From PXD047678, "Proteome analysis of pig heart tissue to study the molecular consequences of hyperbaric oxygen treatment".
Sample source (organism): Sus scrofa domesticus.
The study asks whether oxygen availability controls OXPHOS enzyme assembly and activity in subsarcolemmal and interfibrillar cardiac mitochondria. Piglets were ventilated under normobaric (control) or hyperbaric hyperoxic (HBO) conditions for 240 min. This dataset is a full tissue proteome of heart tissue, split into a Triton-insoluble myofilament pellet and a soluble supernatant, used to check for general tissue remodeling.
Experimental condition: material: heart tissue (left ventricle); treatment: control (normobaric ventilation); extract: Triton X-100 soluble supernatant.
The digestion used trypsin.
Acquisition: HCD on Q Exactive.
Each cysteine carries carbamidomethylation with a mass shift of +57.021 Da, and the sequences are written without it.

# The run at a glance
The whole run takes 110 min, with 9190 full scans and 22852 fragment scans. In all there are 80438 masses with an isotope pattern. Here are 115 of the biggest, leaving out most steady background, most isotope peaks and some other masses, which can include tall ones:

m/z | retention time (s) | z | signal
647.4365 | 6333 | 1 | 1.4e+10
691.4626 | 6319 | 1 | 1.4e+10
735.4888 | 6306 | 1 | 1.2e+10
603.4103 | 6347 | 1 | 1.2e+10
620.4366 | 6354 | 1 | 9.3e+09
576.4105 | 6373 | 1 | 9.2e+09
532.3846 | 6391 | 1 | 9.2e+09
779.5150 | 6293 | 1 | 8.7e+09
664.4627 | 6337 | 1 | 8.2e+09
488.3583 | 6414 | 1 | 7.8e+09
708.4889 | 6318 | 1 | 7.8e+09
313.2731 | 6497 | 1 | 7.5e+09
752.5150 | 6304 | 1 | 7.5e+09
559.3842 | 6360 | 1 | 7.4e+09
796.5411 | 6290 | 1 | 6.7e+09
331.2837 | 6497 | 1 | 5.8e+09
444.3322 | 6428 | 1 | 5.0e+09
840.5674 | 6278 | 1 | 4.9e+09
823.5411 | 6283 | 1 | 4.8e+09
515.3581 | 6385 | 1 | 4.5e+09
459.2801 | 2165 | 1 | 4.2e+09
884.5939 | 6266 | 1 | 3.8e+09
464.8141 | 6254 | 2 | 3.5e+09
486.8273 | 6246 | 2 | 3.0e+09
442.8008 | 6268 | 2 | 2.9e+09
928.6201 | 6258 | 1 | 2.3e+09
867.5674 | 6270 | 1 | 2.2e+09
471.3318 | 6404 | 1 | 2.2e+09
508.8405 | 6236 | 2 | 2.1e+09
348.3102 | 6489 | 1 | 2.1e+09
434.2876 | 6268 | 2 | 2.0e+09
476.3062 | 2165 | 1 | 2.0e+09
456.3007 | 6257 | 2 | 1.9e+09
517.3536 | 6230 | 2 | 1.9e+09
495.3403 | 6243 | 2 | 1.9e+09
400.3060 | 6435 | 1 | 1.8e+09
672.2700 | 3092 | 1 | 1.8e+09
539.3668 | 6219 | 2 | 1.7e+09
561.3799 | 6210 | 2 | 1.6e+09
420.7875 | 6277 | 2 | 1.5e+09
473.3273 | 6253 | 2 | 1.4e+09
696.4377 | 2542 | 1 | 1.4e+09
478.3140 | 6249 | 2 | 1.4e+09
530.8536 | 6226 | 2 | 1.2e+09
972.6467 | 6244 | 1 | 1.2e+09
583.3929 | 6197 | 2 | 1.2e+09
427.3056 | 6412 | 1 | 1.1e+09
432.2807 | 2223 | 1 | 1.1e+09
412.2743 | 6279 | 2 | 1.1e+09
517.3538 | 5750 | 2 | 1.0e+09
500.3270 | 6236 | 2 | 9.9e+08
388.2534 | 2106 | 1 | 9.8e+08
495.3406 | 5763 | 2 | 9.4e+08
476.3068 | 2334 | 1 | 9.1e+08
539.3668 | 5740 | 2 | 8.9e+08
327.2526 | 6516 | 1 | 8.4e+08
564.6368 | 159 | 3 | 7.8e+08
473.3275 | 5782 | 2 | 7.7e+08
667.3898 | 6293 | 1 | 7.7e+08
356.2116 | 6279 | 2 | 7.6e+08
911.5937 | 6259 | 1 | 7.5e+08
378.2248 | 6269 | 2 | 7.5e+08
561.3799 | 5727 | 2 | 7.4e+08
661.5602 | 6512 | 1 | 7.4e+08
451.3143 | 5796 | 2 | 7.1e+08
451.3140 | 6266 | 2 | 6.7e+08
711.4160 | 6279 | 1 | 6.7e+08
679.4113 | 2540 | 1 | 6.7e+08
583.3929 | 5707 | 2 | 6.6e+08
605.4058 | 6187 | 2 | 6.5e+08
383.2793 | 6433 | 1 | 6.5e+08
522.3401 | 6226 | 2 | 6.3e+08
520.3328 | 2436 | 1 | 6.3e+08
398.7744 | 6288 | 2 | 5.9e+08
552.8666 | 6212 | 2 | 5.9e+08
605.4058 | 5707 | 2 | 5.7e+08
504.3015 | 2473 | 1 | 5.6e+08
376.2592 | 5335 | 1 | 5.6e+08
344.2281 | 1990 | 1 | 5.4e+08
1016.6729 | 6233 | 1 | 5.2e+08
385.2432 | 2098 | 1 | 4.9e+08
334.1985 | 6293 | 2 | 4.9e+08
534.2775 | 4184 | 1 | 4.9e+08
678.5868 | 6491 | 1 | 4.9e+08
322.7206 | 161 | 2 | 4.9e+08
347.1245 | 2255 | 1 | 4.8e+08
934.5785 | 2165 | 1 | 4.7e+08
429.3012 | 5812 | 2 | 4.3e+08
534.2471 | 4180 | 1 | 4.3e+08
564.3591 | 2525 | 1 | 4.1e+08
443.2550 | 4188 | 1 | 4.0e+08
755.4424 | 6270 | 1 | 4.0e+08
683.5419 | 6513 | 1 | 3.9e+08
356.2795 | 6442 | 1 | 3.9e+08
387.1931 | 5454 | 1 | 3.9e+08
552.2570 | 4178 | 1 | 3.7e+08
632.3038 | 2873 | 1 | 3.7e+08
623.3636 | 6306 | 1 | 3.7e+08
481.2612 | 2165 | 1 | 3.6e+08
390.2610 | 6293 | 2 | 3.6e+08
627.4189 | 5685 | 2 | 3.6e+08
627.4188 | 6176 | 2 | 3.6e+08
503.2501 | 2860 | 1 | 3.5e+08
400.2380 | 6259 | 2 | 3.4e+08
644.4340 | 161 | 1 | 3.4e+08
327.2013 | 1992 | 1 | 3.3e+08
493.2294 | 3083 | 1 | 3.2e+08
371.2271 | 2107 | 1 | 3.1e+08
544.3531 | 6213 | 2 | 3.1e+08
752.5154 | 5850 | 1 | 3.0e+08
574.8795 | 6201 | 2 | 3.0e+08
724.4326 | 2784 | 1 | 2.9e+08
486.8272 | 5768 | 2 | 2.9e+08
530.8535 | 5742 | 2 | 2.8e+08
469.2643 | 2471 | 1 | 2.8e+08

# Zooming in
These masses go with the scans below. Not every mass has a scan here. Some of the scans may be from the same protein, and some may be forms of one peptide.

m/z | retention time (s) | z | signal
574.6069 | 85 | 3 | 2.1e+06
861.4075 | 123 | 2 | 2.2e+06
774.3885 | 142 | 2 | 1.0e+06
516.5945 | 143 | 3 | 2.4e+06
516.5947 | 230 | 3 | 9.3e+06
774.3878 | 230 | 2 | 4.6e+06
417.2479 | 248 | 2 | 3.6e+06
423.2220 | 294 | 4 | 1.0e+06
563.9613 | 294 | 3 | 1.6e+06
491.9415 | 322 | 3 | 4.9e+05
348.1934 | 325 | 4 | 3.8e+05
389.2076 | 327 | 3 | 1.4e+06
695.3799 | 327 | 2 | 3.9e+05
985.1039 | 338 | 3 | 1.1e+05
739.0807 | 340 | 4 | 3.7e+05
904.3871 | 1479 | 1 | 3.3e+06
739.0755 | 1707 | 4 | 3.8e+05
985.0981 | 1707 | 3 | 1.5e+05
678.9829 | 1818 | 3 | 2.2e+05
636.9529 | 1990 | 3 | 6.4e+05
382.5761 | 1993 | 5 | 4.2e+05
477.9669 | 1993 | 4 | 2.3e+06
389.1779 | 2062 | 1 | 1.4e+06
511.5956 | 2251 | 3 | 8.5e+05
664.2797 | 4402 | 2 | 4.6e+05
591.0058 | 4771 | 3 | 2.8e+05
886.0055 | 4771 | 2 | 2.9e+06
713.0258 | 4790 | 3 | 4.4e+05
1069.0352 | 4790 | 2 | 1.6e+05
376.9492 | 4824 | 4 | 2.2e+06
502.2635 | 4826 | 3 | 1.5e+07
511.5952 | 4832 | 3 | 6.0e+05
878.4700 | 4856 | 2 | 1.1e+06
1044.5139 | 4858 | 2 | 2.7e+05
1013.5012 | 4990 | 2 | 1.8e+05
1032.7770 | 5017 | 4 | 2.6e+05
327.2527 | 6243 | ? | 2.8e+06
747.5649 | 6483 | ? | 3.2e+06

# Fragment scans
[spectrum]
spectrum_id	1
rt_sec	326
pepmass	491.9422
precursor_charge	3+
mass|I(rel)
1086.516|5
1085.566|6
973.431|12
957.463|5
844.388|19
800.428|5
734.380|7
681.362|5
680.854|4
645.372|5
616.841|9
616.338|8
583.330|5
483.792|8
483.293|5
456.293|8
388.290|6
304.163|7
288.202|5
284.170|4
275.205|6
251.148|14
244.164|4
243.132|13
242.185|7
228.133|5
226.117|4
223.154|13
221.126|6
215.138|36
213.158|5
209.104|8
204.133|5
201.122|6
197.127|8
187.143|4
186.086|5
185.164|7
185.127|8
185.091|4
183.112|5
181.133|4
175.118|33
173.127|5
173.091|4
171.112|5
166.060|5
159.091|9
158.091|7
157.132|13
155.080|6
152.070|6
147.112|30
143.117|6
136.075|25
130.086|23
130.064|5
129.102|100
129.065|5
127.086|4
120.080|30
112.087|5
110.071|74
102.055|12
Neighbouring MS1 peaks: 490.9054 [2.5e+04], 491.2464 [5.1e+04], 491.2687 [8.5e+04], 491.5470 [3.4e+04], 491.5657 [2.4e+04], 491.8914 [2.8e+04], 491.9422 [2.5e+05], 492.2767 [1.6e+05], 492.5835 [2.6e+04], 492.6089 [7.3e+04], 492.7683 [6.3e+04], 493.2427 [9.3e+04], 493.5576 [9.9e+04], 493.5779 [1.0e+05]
First choice: LQQILNFQNDLK (0.55); IEMLEREVSVLR (0.15)
Different peptides fit this precursor.
Source protein: Nesprin-1 (A0A480VIL0), if the peptide is right
Fragment matches (top candidate):
120.080: immonium F
129.102: y1-H2O
130.086: y1-NH3
147.112: y1
242.185: y2-H2O
483.293: b4
616.841: y10^2+
680.854: y11^2+

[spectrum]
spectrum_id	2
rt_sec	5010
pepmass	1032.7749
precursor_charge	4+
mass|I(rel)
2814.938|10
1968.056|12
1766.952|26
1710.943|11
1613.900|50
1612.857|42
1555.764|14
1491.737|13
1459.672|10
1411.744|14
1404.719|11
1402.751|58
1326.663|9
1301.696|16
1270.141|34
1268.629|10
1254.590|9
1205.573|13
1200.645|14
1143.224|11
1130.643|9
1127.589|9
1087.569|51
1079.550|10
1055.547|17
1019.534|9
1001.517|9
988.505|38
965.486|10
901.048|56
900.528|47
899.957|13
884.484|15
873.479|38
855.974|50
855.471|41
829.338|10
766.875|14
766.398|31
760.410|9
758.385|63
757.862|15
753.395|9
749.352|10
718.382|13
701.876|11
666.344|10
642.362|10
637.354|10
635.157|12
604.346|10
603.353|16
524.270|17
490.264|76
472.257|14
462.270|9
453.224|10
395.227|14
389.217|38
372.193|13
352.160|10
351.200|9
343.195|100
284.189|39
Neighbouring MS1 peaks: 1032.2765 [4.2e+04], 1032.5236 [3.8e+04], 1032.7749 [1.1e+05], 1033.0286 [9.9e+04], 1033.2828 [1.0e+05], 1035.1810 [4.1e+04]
First choice: TLQFIVAEDGACGLIYEHAAAEGPPITTLVDHVIEFTK isolated at M+2 (0.90)
Source protein: Carnitine O-acetyltransferase (CRAT, A0A287A2X3)
Fragment matches:
343.195: b3
352.160: int VDH
389.217: int LQF
395.227: y3
462.270: a4
472.257: b4-H2O
490.264: b4
524.270: y4
603.353: b5
637.354: y5
642.362: y11-H2O^2+
701.876: y12^2+
855.471: y15^2+
855.974: y15^2+ 13C
873.479: y7
884.484: b8-H2O
988.505: y8
1019.534: y19^2+
1087.569: y9
1127.589: b11-H2O
1200.645: y10
1301.696: y11
1402.751: y12
1612.857: y14
1766.952: y16

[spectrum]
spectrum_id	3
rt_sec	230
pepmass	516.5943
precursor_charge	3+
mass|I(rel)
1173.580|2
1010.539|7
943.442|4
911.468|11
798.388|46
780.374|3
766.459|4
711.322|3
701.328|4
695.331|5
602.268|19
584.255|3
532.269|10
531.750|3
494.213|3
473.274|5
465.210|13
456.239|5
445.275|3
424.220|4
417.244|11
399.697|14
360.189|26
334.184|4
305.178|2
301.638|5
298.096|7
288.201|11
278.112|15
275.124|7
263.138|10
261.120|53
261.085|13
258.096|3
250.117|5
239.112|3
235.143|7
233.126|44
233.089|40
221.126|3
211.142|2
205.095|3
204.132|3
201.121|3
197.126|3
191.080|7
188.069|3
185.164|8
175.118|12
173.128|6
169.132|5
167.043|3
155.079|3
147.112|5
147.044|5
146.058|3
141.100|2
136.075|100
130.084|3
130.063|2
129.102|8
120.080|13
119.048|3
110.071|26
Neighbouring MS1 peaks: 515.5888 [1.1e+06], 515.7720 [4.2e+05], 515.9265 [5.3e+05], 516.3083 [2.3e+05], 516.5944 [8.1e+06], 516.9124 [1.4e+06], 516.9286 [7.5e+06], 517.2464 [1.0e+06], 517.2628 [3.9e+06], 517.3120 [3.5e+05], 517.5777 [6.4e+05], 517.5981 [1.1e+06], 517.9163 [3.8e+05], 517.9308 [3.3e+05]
First choice: YNPYVLPVHCTGK (0.99)
Source protein: Sodium/potassium-transporting ATPase subunit beta-1 (ATP1B1, P05027)
Fragment matches:
110.071: immonium H
129.102: y1-H2O
130.084: y1-NH3
136.075: immonium Y
147.112: y1
169.132: int PV-CO
197.126: int PV
204.132: y2
211.142: int LP
233.126: int PY-CO
235.143: int YV-CO
250.117: a2
261.085: b2-NH3
261.120: int PY
263.138: int YV
278.112: b2
298.096: int HC
301.638: y5^2+
305.178: y3
334.184: int PVH
360.189: int PYV
399.697: y7^2+
424.220: y11^3+
456.239: y8^2+
465.210: y4
473.274: int PYVL
494.213: int PVHC
584.255: y5-H2O
602.268: y5
780.374: y7-H2O
798.388: y7
911.468: y8
1010.539: y9

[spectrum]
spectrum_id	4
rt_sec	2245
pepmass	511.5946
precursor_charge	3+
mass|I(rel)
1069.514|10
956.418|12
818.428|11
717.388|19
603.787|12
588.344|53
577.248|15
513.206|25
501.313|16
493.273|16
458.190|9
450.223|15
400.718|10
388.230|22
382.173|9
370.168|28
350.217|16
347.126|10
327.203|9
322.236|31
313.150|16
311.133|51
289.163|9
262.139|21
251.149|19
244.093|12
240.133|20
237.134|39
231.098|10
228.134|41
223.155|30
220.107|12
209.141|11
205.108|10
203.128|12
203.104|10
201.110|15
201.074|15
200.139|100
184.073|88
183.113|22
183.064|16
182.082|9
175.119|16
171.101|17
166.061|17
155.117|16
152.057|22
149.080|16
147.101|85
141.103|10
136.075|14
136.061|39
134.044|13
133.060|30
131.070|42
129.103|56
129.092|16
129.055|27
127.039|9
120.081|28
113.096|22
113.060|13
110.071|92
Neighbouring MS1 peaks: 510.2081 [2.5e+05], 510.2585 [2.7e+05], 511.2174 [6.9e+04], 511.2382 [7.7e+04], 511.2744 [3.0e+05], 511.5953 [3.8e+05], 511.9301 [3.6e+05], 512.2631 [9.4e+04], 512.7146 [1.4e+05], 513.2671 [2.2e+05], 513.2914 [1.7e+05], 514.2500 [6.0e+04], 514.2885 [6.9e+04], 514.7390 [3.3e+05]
First choice: NLVHIIT[+27.9949]HGEEKD (0.65)
Source protein: MYL2 (MYL2, Q8MHY0), if the peptide is right
Fragment matches:
110.071: immonium H
134.044: y1
200.139: a2
228.134: b2
262.139: y2
327.203: b3
350.217: int LVH
493.273: int HIIT[+27.9949]
577.248: y5
603.787: y10^2+
956.418: y8
1069.514: y9

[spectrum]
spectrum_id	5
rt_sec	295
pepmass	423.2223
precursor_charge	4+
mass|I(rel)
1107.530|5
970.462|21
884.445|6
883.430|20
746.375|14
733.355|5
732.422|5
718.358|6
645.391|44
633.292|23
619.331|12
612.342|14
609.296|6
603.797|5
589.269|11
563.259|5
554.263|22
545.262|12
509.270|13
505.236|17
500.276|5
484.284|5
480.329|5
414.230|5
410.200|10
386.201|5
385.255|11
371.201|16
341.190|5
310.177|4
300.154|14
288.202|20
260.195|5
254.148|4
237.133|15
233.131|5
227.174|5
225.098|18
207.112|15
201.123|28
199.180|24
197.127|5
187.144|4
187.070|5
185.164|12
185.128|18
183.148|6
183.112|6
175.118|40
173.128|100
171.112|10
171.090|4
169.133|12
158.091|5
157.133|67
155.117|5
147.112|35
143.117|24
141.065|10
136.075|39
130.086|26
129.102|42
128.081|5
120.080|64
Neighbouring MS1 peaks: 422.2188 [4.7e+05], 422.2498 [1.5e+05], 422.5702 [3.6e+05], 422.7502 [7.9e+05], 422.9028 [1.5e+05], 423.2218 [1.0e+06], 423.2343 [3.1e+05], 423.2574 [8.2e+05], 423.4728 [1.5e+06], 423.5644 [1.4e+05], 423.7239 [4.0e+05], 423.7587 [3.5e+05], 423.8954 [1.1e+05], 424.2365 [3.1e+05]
First choice: ALADLVHSHIQSNER (0.99)
Source protein: Ferrochelatase (FECH, D0G7F9)
Fragment matches:
157.133: a2
158.091: y1-NH3
175.118: y1
185.128: b2
300.154: int LAD
484.284: b5
505.236: y4
545.262: y9-H2O^2+
554.263: y9^2+
603.797: y10^2+
633.292: y5
746.375: y6
883.430: y7
970.462: y8
1107.530: y9

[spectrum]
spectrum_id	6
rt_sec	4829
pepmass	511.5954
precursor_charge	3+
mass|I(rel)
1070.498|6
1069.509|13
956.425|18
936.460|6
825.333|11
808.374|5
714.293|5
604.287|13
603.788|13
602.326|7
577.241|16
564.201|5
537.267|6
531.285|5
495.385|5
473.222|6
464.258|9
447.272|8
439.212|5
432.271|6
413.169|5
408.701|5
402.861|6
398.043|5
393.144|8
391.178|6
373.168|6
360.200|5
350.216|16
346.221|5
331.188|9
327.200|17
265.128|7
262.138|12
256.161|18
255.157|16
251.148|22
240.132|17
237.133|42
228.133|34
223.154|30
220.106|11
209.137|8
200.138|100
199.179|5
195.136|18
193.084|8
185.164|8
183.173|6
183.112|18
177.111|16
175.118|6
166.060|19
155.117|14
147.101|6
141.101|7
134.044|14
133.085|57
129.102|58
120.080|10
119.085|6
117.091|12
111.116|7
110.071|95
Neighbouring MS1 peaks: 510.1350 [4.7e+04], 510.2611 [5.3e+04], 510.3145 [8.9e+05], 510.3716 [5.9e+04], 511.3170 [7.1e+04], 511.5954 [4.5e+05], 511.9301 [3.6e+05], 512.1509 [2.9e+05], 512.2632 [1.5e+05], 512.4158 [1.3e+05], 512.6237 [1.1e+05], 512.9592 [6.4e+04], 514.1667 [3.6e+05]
First choice: NLVHIIT[+27.9949]HGEEKD (0.90)
Source protein: MYL2 (MYL2, Q8MHY0)
Fragment matches:
110.071: immonium H
134.044: y1
200.138: a2
228.133: b2
262.138: y2
327.200: b3
350.216: int LVH
373.168: y3-H2O
391.178: y3
402.861: y10^3+
413.169: y7-H2O^2+
464.258: b4
577.241: y5
603.788: y10^2+
604.287: y10^2+ 13C
714.293: y6
825.333: y7-H2O
956.425: y8
1069.509: y9

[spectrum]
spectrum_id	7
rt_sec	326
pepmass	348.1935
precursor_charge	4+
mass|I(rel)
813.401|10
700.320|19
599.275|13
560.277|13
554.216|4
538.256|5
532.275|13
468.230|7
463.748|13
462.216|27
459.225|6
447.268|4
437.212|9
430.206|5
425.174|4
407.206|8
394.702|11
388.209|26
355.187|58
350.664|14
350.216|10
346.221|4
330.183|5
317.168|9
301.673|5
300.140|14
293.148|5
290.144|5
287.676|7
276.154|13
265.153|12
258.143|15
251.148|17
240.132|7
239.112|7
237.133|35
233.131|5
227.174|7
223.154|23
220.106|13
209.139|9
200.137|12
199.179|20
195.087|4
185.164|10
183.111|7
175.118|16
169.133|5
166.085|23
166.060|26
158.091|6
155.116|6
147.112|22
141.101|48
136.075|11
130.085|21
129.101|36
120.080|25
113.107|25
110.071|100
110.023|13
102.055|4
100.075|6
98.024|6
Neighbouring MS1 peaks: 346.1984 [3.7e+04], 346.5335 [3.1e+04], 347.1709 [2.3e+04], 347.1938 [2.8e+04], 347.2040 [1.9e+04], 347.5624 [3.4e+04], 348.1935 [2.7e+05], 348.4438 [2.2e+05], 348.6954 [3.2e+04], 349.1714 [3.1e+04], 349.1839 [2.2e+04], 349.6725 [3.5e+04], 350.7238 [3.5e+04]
Relative to scan 6, the neutral mass is about 143.02 Da lighter. Shifted by that mass, divided by the ion's charge: scan 6's y8 to 813.401 (y7 here), y10^2+ to 532.275 (y9^2+ here), y10^3+ to 355.187 (y9^3+ here).
First choice: NLVHIITHGEEK (0.99)
Source protein: MYL2 (MYL2, Q8MHY0)
Fragment matches:
102.055: immonium E
110.071: immonium H
129.101: y1-H2O
130.085: y1-NH3
147.112: y1
195.087: int HG
199.179: int II-CO
200.137: a2
209.139: int VH-CO
223.154: int HI-CO
227.174: int II
237.133: int VH
239.112: int TH
251.148: int HI
258.143: y2-H2O
276.154: y2
300.140: y5^2+
350.216: int LVH
350.664: y6^2+
355.187: y9^3+
388.209: y10^3+
407.206: y7^2+
425.174: int THGE
462.216: y4
463.748: y8^2+
532.275: y9^2+
599.275: y5
700.320: y6
813.401: y7

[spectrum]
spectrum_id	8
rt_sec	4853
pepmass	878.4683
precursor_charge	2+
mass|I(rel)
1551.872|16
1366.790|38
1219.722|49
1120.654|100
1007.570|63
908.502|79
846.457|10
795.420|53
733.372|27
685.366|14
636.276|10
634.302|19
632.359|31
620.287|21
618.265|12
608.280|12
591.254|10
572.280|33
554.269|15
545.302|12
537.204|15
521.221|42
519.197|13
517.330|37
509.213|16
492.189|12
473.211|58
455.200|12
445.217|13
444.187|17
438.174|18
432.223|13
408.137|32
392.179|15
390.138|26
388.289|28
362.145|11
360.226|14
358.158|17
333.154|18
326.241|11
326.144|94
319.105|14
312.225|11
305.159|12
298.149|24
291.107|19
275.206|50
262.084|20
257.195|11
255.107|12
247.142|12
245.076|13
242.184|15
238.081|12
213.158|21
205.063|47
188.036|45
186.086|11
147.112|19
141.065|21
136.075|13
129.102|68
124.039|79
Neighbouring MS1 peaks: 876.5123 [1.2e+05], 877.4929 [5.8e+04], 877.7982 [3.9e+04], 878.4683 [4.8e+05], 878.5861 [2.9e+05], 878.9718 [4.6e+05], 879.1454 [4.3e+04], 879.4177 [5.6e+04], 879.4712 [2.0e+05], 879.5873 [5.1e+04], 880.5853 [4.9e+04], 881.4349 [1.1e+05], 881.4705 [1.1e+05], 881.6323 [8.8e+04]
First choice: GM[+15.9949]GGAFVLVLYDEIKK (0.60); GM[+15.9949]GGAFVLVLYDELKK (0.35)
I/L variants: identical fragment masses.
Source protein: ADP/ATP translocase (SLC25A4, A0A4X1VRN7)
Fragment matches (top candidate):
129.102: y1-H2O
136.075: immonium Y
141.065: b2-CH4SO
147.112: y1
186.086: int GGA
205.063: b2
213.158: int VL
242.184: int IK
245.076: int DE
247.142: int FV
255.107: b4-CH4SO
257.195: y2-H2O
262.084: b3
275.206: y2
312.225: int VLV
319.105: b4
326.144: b5-CH4SO
326.241: int LVL
333.154: int GGAF
358.158: int DEI
360.226: int FVL
362.145: a5
388.289: y3
390.138: b5
392.179: int LYD
408.137: int YDE
473.211: b6-CH4SO
509.213: a6
517.330: y4
519.197: b6-H2O
521.221: int LYDE
537.204: b6
572.280: b7-CH4SO
608.280: a7
618.265: b7-H2O
632.359: y5
636.276: b7
685.366: b8-CH4SO
795.420: y6
908.502: y7
1007.570: y8
1120.654: y9
1219.722: y10
1366.790: y11
1551.872: y14

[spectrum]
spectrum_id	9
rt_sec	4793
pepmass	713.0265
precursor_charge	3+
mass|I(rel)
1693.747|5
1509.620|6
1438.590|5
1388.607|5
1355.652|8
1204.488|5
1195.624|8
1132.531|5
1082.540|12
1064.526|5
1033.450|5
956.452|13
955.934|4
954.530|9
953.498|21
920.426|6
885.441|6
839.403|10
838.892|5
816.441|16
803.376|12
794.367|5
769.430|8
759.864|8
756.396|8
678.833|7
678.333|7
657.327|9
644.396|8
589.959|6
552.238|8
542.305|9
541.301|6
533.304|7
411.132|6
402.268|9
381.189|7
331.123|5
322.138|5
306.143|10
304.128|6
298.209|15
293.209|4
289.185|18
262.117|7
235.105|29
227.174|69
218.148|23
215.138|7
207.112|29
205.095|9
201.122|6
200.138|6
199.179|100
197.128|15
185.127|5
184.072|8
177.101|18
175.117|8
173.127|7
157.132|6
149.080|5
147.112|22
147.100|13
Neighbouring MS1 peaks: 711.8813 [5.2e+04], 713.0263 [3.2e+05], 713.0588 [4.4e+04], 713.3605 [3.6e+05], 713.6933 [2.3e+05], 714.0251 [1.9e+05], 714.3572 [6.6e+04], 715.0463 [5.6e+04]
First choice: LLAYASYCIEHGDLELAAK (0.99)
Source protein: MICOS complex subunit MIC60 (A0A481C5P1)
Fragment matches:
147.112: y1
157.132: int LA-CO
185.127: int LA
199.179: a2
200.138: y2-H2O
201.122: y2-NH3
207.112: int AY-CO
218.148: y2
227.174: b2
235.105: int AY
289.185: y3
298.209: b3
304.128: int YAS-H2O
306.143: int AYA
322.138: int YAS
402.268: y4
411.132: int SYC
644.396: y6
678.333: y12^2+
678.833: y12^2+ 13C
759.864: y13^2+
794.367: y14-H2O^2+
803.376: y14^2+
816.441: y8
838.892: y15^2+
920.426: y16^2+
953.498: y9
1064.526: y10-H2O
1082.540: y10
1195.624: y11
1355.652: y12

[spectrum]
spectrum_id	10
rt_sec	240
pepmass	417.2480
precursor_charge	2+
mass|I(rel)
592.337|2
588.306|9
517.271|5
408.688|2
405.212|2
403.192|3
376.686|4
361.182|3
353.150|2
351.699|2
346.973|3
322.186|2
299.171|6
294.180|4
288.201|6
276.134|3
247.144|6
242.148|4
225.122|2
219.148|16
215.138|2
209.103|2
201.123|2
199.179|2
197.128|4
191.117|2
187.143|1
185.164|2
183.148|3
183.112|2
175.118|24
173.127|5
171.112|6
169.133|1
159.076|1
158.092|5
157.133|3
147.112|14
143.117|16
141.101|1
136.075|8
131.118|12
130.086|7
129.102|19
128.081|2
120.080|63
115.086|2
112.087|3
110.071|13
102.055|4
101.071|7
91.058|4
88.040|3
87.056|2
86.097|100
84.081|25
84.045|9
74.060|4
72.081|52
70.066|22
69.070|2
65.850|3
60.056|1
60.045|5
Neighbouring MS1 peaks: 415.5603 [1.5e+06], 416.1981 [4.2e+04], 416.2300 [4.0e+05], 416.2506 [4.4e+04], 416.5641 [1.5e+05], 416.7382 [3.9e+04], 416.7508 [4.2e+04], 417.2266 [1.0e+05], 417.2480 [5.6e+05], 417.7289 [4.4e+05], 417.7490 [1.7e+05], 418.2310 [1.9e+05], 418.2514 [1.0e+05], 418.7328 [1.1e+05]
First choice: LQGIQFK (0.75)
Source protein: Short-chain specific acyl-CoA dehydrogenase, mitochondrial (ACADS, P79273), if the peptide is right
Fragment matches:
84.045: immonium Q-NH3
84.081: immonium K-NH3
86.097: immonium L/I
101.071: immonium Q
120.080: immonium F
129.102: y1-H2O
130.086: y1-NH3
147.112: y1
225.122: b2-NH3
242.148: b2
294.180: y2
299.171: b3
405.212: y3-NH3
592.337: y5

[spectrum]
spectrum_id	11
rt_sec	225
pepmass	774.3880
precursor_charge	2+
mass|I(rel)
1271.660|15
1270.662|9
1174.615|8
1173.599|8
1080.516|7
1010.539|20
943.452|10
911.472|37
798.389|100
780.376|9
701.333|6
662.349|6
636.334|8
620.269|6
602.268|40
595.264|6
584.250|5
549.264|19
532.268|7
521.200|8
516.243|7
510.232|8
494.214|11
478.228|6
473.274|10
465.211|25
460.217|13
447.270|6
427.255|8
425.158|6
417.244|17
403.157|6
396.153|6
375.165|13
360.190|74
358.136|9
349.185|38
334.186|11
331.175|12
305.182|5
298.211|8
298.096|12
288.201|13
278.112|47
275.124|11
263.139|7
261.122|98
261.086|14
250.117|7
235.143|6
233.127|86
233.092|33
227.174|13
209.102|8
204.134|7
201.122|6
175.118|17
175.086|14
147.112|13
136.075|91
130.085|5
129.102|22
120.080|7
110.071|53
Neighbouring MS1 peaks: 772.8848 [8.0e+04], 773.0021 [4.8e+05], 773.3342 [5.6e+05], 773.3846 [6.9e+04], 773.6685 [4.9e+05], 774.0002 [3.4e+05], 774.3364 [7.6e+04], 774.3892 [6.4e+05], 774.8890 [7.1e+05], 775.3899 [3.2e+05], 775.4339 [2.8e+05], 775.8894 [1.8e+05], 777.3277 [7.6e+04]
Same neutral mass as scan 3, in a different charge state and at about the same time. Recurring here: that scan's y1, y2, y3, y4, y5, y7, y8 and y9.
First choice: YNPYVLPVHCTGK (0.99)
Source protein: Sodium/potassium-transporting ATPase subunit beta-1 (ATP1B1, P05027)
Fragment matches:
110.071: immonium H
129.102: y1-H2O
130.085: y1-NH3
136.075: immonium Y
147.112: y1
204.134: y2
233.127: int PY-CO
235.143: int YV-CO
250.117: a2
261.086: b2-NH3
261.122: int PY
263.139: int YV
278.112: b2
298.096: int HC
305.182: y3
334.186: int PVH
358.136: b3-NH3
360.190: int PYV
375.165: b3
447.270: int LPVH
465.211: y4
473.274: int PYVL
494.214: int PVHC
521.200: b4-NH3
595.264: int PVHCT
602.268: y5
620.269: b5-NH3
701.333: y6
780.376: y7-H2O
798.389: y7
911.472: y8
1010.539: y9
1173.599: y10
1270.662: y11

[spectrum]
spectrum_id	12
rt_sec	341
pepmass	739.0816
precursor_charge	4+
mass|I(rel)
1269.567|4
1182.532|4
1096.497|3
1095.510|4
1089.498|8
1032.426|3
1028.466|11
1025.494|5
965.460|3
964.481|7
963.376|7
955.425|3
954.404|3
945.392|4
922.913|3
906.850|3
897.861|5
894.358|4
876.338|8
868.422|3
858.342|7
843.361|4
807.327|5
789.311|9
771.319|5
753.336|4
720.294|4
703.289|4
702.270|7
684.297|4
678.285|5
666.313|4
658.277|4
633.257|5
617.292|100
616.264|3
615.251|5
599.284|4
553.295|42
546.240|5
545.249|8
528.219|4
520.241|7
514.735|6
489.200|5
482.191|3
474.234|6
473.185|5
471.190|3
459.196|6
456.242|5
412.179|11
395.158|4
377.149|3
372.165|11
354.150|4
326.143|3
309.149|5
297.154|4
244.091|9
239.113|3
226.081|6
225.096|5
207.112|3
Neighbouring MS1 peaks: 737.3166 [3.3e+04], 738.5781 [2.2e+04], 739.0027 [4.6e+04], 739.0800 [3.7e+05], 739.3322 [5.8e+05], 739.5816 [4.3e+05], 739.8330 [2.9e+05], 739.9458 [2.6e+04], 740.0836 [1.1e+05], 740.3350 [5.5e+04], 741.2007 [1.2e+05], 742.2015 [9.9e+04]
First choice: SFHSSSSSSSSSSSSASHTLPAQDPPM[+15.9949]EK (0.85); SFHSSSSSSSSSSSSASHTLPAQDPP[+15.9949]MEK (0.05)
The site of the modification is ambiguous.
Source protein: Heat shock protein beta-7 (HSPB7, A0A8W4FRH2)
Fragment matches (top candidate):
207.112: a2
225.096: int HS
239.113: int HT
244.091: int QD
297.154: int PAQ
309.149: y5^2+
326.143: int SHT
354.150: b3-H2O
372.165: b3
395.158: b8-H2O^2+
412.179: int PAQD
456.242: y4-CH4SO
459.196: b4
471.190: int PPM[+15.9949]E
482.191: b10-H2O^2+
514.735: y9^2+
520.241: y4
528.219: b5-H2O
553.295: y5-CH4SO
599.284: y5-H2O
615.251: b6-H2O
617.292: y5
633.257: b6
702.270: b7-H2O
720.294: b7
789.311: b8-H2O
807.327: b8
843.361: y7-NH3
876.338: b9-H2O
894.358: b9
897.861: b19-H2O^2+
906.850: b19^2+
954.404: b20-H2O^2+
963.376: b10-H2O
1028.466: y9

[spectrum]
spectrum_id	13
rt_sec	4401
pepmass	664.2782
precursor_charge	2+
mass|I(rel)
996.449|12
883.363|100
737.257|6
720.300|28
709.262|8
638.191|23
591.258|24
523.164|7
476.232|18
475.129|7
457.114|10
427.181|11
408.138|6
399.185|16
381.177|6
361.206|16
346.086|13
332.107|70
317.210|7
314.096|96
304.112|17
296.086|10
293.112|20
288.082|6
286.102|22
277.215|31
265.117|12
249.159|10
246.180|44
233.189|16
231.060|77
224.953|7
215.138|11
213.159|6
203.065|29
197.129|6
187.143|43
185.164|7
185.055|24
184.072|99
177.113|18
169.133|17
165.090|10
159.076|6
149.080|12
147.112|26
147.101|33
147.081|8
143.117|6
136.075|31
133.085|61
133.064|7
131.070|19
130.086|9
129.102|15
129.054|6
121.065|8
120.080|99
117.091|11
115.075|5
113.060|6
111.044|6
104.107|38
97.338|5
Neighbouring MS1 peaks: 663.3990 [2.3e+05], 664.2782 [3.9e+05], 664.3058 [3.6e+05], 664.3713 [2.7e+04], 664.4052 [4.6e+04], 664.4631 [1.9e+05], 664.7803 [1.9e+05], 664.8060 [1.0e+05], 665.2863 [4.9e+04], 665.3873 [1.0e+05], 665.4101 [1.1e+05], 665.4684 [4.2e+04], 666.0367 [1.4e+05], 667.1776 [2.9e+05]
First choice: DDTIYEDDDVK (0.99)
Source protein: Cytochrome b-c1 complex subunit 7 (UQCRB, A0A4X1U2M7)
Fragment matches:
129.102: y1-H2O
130.086: y1-NH3
136.075: immonium Y
147.112: y1
187.143: int TI-CO
197.129: int TI-H2O
203.065: a2
215.138: int TI
231.060: b2
246.180: y2
265.117: int YE-CO
293.112: int YE
304.112: a3
314.096: b3-H2O
332.107: b3
346.086: int DDD
361.206: y3
408.138: int YED
427.181: b4-H2O
475.129: int EDDD
476.232: y4
523.164: int YEDD
591.258: y5
720.300: y6
883.363: y7
996.449: y8

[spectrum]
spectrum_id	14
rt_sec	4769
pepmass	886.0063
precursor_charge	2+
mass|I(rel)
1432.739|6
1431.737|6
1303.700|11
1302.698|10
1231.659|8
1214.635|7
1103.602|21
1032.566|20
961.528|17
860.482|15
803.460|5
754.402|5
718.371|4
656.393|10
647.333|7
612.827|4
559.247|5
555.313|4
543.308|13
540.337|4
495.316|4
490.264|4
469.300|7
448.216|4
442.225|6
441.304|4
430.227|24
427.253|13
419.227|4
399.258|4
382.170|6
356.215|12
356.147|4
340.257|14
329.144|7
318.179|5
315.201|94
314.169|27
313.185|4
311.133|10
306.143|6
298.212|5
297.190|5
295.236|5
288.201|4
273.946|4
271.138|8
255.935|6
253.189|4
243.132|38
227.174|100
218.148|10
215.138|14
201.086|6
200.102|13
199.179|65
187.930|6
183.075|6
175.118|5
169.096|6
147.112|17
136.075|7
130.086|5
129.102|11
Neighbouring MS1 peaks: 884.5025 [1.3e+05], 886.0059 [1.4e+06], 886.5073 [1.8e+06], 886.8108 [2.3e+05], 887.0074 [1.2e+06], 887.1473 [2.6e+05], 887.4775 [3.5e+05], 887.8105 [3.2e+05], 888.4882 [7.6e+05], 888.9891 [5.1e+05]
First choice: LLLEAQAATGFLLDPAK (0.99)
Source protein: Plectin (A0A8D0NHE9)
Fragment matches:
129.102: y1-H2O
130.086: y1-NH3
147.112: y1
169.096: int PA
183.075: int EA-H2O
199.179: a2
200.102: int AQ
201.086: int EA
215.138: int LE-CO
218.148: y2
227.174: b2
243.132: int LE
271.138: int AQA
297.190: y3-H2O
306.143: int TGF
311.133: int EAQ-H2O
314.169: int LEA
315.201: y3
318.179: int GFL
329.144: int EAQ
340.257: b3
356.215: int LLE
419.227: int TGFL
427.253: int LLEA
430.227: y4
441.304: a4
442.225: int LEAQ
469.300: b4
540.337: b5
543.308: y5
656.393: y6
803.460: y7
860.482: y8
961.528: y9
1032.566: y10
1103.602: y11
1214.635: y12-NH3
1231.659: y12
1302.698: y13
1303.700: y13 13C
1431.737: y14
1432.739: y14 13C

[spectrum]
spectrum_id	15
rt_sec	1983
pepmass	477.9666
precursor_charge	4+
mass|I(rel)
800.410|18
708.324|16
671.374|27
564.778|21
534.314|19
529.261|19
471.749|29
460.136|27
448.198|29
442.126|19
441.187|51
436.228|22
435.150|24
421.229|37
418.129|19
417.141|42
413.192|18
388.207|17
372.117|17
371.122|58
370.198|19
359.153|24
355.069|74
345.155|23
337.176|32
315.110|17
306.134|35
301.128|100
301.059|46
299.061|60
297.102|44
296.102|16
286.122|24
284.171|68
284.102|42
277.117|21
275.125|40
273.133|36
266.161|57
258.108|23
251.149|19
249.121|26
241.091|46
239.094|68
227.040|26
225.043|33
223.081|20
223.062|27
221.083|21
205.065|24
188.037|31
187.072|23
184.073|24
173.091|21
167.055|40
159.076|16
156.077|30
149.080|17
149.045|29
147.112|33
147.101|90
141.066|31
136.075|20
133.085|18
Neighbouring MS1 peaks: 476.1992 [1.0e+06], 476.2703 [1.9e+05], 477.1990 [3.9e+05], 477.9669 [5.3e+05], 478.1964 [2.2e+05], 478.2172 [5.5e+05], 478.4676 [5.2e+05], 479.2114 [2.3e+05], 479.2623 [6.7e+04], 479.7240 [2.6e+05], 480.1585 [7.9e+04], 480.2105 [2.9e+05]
First choice: GM[+15.9949]YHFEADAAEHLHHK (0.99)
Source protein: Nebulette (NEBL, A0A8D1UAW1)
Fragment matches:
136.075: immonium Y
141.066: b2-CH4SO
147.112: y1
205.065: b2
266.161: y2-H2O
284.171: y2
421.229: y3
436.228: y7^2+
441.187: b4-CH4SO
471.749: y8^2+
529.261: y9^2+
534.314: y4
564.778: y10^2+
671.374: y5
800.410: y6

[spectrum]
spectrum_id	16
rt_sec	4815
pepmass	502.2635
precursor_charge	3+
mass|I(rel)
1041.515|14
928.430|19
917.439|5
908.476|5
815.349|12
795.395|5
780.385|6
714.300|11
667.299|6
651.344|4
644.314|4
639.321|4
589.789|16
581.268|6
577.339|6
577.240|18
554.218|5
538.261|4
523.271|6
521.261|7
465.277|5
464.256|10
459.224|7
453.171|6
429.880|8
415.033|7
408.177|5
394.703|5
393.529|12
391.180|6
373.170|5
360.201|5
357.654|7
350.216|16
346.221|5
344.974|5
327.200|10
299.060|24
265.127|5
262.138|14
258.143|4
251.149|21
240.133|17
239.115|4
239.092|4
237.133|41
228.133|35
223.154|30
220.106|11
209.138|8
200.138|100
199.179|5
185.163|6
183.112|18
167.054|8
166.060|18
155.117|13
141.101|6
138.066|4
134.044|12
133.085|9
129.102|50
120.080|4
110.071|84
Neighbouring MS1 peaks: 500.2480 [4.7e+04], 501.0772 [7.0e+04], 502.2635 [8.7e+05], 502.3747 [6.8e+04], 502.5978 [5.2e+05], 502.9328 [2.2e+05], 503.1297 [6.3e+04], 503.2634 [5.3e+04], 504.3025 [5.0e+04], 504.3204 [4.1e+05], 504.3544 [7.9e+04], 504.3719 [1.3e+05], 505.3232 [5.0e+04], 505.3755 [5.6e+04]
Compared with scan 6, the neutral mass is about 28.00 Da lighter. Recurring here: scan 6's b2, b3, b4, y1, y2, y3, y5 and y6. Shifted by that mass, divided by the ion's charge: that scan's y8 to 928.430, y9 to 1041.515, y10^2+ to 589.789, y10^3+ to 393.529.
First choice: NLVHIITHGEEKD (0.99)
Source protein: MYL2 (MYL2, Q8MHY0)
Fragment matches:
110.071: immonium H
134.044: y1
200.138: a2
209.138: int VH-CO
223.154: int HI-CO
228.133: b2
237.133: int VH
240.133: int EK-H2O
251.149: int HI
258.143: int EK
262.138: y2
327.200: b3
350.216: int LVH
357.654: y6^2+
373.170: y3-H2O
391.180: y3
393.529: y10^3+
408.177: y7^2+
453.171: int HGEE
464.256: b4
465.277: int HIIT
521.261: y9^2+
577.240: y5
577.339: b5
589.789: y10^2+
639.321: y11^2+
714.300: y6
815.349: y7
928.430: y8
1041.515: y9

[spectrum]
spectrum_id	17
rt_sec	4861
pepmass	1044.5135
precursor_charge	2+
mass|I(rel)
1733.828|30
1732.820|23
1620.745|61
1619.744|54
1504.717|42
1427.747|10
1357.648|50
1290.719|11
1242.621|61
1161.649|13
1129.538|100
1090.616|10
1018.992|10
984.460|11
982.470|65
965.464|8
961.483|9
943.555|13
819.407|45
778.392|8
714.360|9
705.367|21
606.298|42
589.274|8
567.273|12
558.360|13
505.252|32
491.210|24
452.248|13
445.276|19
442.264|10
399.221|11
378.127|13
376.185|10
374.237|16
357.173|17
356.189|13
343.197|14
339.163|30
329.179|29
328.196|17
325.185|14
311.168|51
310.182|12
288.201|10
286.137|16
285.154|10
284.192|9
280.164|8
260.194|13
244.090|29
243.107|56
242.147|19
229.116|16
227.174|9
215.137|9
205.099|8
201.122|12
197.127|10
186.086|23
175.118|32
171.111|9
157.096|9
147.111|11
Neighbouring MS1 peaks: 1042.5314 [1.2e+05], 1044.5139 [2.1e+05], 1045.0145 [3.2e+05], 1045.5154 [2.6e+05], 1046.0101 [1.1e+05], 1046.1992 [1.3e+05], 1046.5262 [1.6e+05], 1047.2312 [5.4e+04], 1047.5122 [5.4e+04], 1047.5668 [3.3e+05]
First choice: ANGLLDFDIFYNVTGCLR (0.99)
Source protein: Plakophilin-2 (A0A8D1HQF3)
Fragment matches:
171.111: int GL
175.118: y1
186.086: b2
201.122: int VT
227.174: int LL
229.116: int LD
243.107: b3
284.192: int GLL
285.154: int NGL
288.201: y2
328.196: a4
339.163: b4-NH3
356.189: b4
376.185: int LDF
378.127: int DFD
399.221: int GLLD
452.248: b5-NH3
491.210: int LDFD
505.252: y4
567.273: b6-NH3
589.274: y5-NH3
606.298: y5
705.367: y6
819.407: y7
982.470: y8
1129.538: y9
1242.621: y10
1357.648: y11
1504.717: y12
1619.744: y13
1620.745: y13 13C
1732.820: y14
1733.828: y14 13C

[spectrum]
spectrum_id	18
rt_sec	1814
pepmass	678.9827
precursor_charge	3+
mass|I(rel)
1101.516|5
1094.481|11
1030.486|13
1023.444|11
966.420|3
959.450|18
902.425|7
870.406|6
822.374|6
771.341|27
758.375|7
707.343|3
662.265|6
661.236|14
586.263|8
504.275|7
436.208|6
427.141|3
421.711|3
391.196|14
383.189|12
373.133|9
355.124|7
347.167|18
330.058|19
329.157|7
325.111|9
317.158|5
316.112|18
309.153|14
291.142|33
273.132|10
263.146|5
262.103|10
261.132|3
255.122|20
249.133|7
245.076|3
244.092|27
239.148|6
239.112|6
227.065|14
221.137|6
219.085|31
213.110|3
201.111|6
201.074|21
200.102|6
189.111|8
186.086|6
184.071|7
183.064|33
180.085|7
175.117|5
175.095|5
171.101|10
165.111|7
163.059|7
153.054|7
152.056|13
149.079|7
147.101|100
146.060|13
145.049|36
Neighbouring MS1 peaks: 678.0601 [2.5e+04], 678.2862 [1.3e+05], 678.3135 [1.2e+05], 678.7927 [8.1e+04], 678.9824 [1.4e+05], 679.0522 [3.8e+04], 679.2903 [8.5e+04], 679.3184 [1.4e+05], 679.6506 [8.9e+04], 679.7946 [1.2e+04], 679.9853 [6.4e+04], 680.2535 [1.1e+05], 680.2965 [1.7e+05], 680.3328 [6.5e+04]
First choice: THM[+15.9949]TVGQVAAGGSGNM[+15.9949]LSER (0.99)
Source protein: Plakophilin-2 (A0A8D1HQF3)
Fragment matches:
175.117: y1
239.112: b2
317.158: y5-H2O^2+
391.196: y3
504.275: y4
586.263: b5
707.343: b7-CH4SO
758.375: y7-CH4SO
771.341: b7
822.374: y7
870.406: b8
902.425: y9-CH4SO
959.450: y10-CH4SO
966.420: y9
1023.444: y10
1030.486: y11-CH4SO
1094.481: y11
1101.516: y12-CH4SO

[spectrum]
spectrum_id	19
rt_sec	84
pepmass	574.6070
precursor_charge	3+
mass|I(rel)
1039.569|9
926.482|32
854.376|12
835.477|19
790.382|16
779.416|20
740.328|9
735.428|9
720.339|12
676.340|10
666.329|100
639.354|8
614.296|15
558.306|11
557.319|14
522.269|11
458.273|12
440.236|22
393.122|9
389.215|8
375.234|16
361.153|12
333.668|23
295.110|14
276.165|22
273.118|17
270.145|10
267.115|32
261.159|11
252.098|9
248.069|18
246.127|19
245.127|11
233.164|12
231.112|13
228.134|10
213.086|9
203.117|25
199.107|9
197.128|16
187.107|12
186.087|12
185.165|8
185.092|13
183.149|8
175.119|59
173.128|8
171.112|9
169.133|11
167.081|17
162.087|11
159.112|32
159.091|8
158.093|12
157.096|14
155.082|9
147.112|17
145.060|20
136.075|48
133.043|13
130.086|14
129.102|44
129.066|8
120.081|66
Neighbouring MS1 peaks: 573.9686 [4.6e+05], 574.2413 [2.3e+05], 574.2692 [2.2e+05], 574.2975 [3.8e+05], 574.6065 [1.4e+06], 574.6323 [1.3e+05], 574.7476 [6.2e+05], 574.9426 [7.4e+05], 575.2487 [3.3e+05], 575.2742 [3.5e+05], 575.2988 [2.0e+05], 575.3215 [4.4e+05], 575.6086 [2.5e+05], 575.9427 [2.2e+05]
First choice: SGQYSCIFLPEHAGR (0.99)
Source protein: Basigin (BSG, A0A0B8RT65)
Fragment matches:
120.081: immonium F
133.043: immonium C(cam)
136.075: immonium Y
145.060: b2
158.093: y1-NH3
175.119: y1
245.127: a3
273.118: b3
333.668: y6^2+
361.153: int SCI
440.236: y4
666.329: y6
779.416: y7
926.482: y8
1039.569: y9

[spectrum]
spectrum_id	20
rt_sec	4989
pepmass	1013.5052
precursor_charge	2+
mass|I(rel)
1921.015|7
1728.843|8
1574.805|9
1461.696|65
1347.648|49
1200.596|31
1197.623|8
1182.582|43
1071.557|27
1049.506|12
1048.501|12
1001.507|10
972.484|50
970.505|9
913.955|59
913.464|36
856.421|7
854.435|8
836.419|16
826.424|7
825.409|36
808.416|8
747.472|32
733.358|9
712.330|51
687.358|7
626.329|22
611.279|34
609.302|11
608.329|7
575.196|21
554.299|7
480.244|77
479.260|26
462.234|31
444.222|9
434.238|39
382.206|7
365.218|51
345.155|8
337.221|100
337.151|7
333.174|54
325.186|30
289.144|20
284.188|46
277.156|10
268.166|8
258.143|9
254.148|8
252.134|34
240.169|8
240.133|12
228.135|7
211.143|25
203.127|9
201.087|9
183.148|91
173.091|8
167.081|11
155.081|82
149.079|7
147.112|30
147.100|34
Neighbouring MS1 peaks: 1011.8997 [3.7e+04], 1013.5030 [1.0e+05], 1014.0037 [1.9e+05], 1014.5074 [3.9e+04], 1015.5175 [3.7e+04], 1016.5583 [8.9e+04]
First choice: EAPGPINFT[+27.9949]VFLTMFGEK (0.90)
Source protein: MYL2 (MYL2, Q8MHY0)
Fragment matches:
147.112: y1
155.081: int PG
173.091: a2
183.148: int PI-CO
201.087: b2
211.143: int PI
228.135: int IN
252.134: int PGP
258.143: y2-H2O
268.166: int GPI
325.186: int PIN
333.174: y3
337.151: b4-H2O
365.218: int PGPI
382.206: int GPIN
462.234: y4-H2O
479.260: int PGPIN
480.244: y4
611.279: y5
626.329: int PGPINF
712.330: y6
825.409: y7
826.424: b8
836.419: y14^2+
856.421: y15-NH3^2+
913.464: y16^2+
972.484: y8
1071.557: y9
1182.582: y10-H2O
1200.596: y10
1347.648: y11
1461.696: y12
1574.805: y13
1728.843: y15

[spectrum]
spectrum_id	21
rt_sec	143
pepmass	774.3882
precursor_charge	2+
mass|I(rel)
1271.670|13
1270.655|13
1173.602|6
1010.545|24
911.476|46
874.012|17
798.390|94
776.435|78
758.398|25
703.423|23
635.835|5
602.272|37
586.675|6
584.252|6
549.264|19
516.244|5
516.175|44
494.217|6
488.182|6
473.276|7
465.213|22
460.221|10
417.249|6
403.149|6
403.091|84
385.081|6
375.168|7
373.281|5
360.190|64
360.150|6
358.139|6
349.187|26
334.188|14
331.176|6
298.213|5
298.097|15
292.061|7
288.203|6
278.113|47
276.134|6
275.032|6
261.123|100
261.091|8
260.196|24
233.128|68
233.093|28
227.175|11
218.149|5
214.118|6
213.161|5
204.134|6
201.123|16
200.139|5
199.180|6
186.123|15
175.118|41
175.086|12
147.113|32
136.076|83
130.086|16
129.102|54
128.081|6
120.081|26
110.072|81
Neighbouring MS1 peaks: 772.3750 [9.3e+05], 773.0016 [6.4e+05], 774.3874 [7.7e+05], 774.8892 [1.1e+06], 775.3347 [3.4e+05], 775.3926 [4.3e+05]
Same precursor as scan 11. Recurring here: scan 11's y2, y4, y5, y7, y8, y9, y10 and y11.
First choice: YNPYVLPVHCTGK (0.99)
Source protein: Sodium/potassium-transporting ATPase subunit beta-1 (ATP1B1, P05027)
Fragment matches:
110.072: immonium H
129.102: y1-H2O
130.086: y1-NH3
136.076: immonium Y
147.113: y1
186.123: y2-H2O
204.134: y2
261.091: b2-NH3
278.113: b2
334.188: int PVH
358.139: b3-NH3
360.190: int PYV
375.168: b3
465.213: y4
473.276: int PYVL
494.217: int PVHC
584.252: y5-H2O
602.272: y5
635.835: y11^2+
798.390: y7
911.476: y8
1010.545: y9
1173.602: y10
1270.655: y11
1271.670: y11 13C

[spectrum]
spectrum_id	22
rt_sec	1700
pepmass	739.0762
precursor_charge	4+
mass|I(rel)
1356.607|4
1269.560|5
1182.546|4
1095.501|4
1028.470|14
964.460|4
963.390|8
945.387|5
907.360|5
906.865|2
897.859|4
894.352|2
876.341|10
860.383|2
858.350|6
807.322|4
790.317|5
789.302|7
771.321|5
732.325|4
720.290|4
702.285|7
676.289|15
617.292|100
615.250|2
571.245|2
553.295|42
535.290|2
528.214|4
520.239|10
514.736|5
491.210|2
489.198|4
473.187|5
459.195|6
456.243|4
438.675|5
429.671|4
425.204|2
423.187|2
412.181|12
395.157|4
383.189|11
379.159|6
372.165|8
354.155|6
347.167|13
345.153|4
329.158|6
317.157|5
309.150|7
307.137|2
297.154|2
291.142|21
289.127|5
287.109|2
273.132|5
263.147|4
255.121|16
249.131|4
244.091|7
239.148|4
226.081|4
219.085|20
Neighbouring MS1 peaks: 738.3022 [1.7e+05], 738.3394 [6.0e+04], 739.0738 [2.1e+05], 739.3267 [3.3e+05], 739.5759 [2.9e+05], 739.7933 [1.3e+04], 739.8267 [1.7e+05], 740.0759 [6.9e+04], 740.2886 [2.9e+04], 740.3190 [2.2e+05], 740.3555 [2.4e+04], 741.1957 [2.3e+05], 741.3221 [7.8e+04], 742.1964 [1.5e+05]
Same precursor as scan 12, but 23 min later. The peaks in common include that scan's b8, b9, b19^2+, y4, y5, y5^2+, y9 and y9^2+.
First choice: SFHSSSSSSSSSSSSASHTLPAQDPPM[+15.9949]EK (0.90)
Source protein: Heat shock protein beta-7 (HSPB7, A0A8W4FRH2)
Fragment matches:
244.091: int QD
297.154: int PAQ
309.150: y5^2+
354.155: b3-H2O
372.165: b3
395.157: b8-H2O^2+
412.181: int PAQD
423.187: y3
438.675: b9-H2O^2+
456.243: y4-CH4SO
459.195: b4
514.736: y9^2+
520.239: y4
528.214: b5-H2O
553.295: y5-CH4SO
615.250: b6-H2O
617.292: y5
702.285: b7-H2O
720.290: b7
732.325: y6
807.322: b8
860.383: y7
876.341: b9-H2O
894.352: b9
897.859: b19-H2O^2+
906.865: b19^2+
1028.470: y9

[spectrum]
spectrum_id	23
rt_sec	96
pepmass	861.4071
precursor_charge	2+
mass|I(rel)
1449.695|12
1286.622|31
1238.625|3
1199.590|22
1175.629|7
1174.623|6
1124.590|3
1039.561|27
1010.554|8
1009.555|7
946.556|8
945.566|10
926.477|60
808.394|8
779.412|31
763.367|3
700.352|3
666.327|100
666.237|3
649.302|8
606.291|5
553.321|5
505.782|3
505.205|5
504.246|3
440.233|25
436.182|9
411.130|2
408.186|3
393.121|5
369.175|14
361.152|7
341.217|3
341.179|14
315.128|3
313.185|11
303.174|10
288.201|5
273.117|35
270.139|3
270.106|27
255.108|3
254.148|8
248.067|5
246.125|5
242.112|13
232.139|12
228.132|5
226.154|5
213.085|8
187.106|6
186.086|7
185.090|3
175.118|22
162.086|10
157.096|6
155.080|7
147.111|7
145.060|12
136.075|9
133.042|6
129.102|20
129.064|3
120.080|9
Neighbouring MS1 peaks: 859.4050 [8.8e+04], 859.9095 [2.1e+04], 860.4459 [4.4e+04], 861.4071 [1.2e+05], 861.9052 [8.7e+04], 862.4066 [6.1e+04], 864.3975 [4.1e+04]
The same neutral mass as scan 19, in a different charge state and at about the same time. Recurring here: scan 19's b2, b3, y1, y4, y6, y7, y8 and y9.
First choice: SGQYSCIFLPEHAGR (0.99)
Source protein: Basigin (BSG, A0A0B8RT65)
Fragment matches:
120.080: immonium F
129.064: int AG
133.042: immonium C(cam)
136.075: immonium Y
145.060: b2
175.118: y1
186.086: int GQ
232.139: y2
248.067: int SC
255.108: b3-H2O
273.117: b3
303.174: y3
361.152: int SCI
393.121: int YSC-H2O
408.186: a4
411.130: int YSC
436.182: b4
440.233: y4
505.205: b5-H2O
649.302: y6-NH3
666.327: y6
779.412: y7
926.477: y8
1039.561: y9
1199.590: y10
1286.622: y11
1449.695: y12

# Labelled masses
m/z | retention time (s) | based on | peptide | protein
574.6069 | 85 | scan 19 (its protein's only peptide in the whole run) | SGQYSCIFLPEHAGR | BSG (rests on one peptide)
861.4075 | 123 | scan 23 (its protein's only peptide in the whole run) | SGQYSCIFLPEHAGR | BSG (rests on one peptide)
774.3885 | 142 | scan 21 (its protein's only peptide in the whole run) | YNPYVLPVHCTGK | ATP1B1 (rests on one peptide)
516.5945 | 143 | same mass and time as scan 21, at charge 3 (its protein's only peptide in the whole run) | YNPYVLPVHCTGK | ATP1B1 (rests on one peptide)
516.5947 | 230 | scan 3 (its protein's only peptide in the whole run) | YNPYVLPVHCTGK | ATP1B1 (rests on one peptide)
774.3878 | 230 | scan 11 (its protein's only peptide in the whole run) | YNPYVLPVHCTGK | ATP1B1 (rests on one peptide)
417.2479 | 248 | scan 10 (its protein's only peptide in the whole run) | LQGIQFK (uncertain) | ACADS, if the peptide is right (rests on one peptide)
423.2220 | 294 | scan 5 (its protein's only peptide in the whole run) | ALADLVHSHIQSNER | FECH (rests on one peptide)
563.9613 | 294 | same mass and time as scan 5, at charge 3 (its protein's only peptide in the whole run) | ALADLVHSHIQSNER | FECH (rests on one peptide)
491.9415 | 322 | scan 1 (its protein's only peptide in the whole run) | LQQILNFQNDLK (uncertain) | Nesprin-1 (A0A480VIL0), if the peptide is right (rests on one peptide)
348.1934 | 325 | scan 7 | NLVHIITHGEEK | MYL2
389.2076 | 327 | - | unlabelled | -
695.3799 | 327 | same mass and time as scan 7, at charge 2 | NLVHIITHGEEK | MYL2
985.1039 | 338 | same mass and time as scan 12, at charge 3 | SFHSSSSSSSSSSSSASHTLPAQDPPM[+15.9949]EK (site uncertain) | HSPB7
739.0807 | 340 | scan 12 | SFHSSSSSSSSSSSSASHTLPAQDPPM[+15.9949]EK (site uncertain) | HSPB7
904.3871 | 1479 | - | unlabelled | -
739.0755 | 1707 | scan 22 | SFHSSSSSSSSSSSSASHTLPAQDPPM[+15.9949]EK | HSPB7
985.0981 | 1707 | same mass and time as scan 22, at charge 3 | SFHSSSSSSSSSSSSASHTLPAQDPPM[+15.9949]EK | HSPB7
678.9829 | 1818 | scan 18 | THM[+15.9949]TVGQVAAGGSGNM[+15.9949]LSER | Plakophilin-2 (A0A8D1HQF3)
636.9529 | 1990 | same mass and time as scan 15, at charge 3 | GM[+15.9949]YHFEADAAEHLHHK | NEBL
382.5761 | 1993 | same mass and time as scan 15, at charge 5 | GM[+15.9949]YHFEADAAEHLHHK | NEBL
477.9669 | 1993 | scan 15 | GM[+15.9949]YHFEADAAEHLHHK | NEBL
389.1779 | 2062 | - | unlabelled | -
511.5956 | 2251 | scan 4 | NLVHIIT[+27.9949]HGEEKD (uncertain) | MYL2, if the peptide is right
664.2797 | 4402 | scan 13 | DDTIYEDDDVK | UQCRB
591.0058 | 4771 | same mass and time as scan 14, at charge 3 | LLLEAQAATGFLLDPAK | Plectin (A0A8D0NHE9)
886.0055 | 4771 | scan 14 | LLLEAQAATGFLLDPAK | Plectin (A0A8D0NHE9)
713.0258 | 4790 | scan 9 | LLAYASYCIEHGDLELAAK | MICOS complex subunit MIC60 (A0A481C5P1)
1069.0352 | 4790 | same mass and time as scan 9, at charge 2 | LLAYASYCIEHGDLELAAK | MICOS complex subunit MIC60 (A0A481C5P1)
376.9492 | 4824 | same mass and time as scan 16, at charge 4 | NLVHIITHGEEKD | MYL2
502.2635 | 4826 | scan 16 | NLVHIITHGEEKD | MYL2
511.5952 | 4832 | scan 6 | NLVHIIT[+27.9949]HGEEKD | MYL2
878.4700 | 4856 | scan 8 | GM[+15.9949]GGAFVLVLYDEIKK (I or L uncertain) | SLC25A4
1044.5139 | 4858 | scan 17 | ANGLLDFDIFYNVTGCLR | Plakophilin-2 (A0A8D1HQF3)
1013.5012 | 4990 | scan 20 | EAPGPINFT[+27.9949]VFLTMFGEK | MYL2
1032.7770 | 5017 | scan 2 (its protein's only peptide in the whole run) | TLQFIVAEDGACGLIYEHAAAEGPPITTLVDHVIEFTK isolated at M+2 | CRAT (rests on one peptide)
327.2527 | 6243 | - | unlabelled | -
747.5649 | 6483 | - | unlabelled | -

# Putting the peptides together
- Scans 6, 7, 16 and 20: 3 peptides of MYL2 (MYL2, Q8MHY0). These scans cover residues 72-89 and 154-166 of its 166 residues. Scan 4 may belong here too.
- Scans 17 and 18: 2 peptides of Plakophilin-2 (A0A8D1HQF3). These scans cover residues 312-331 and 502-519 of its 837 residues.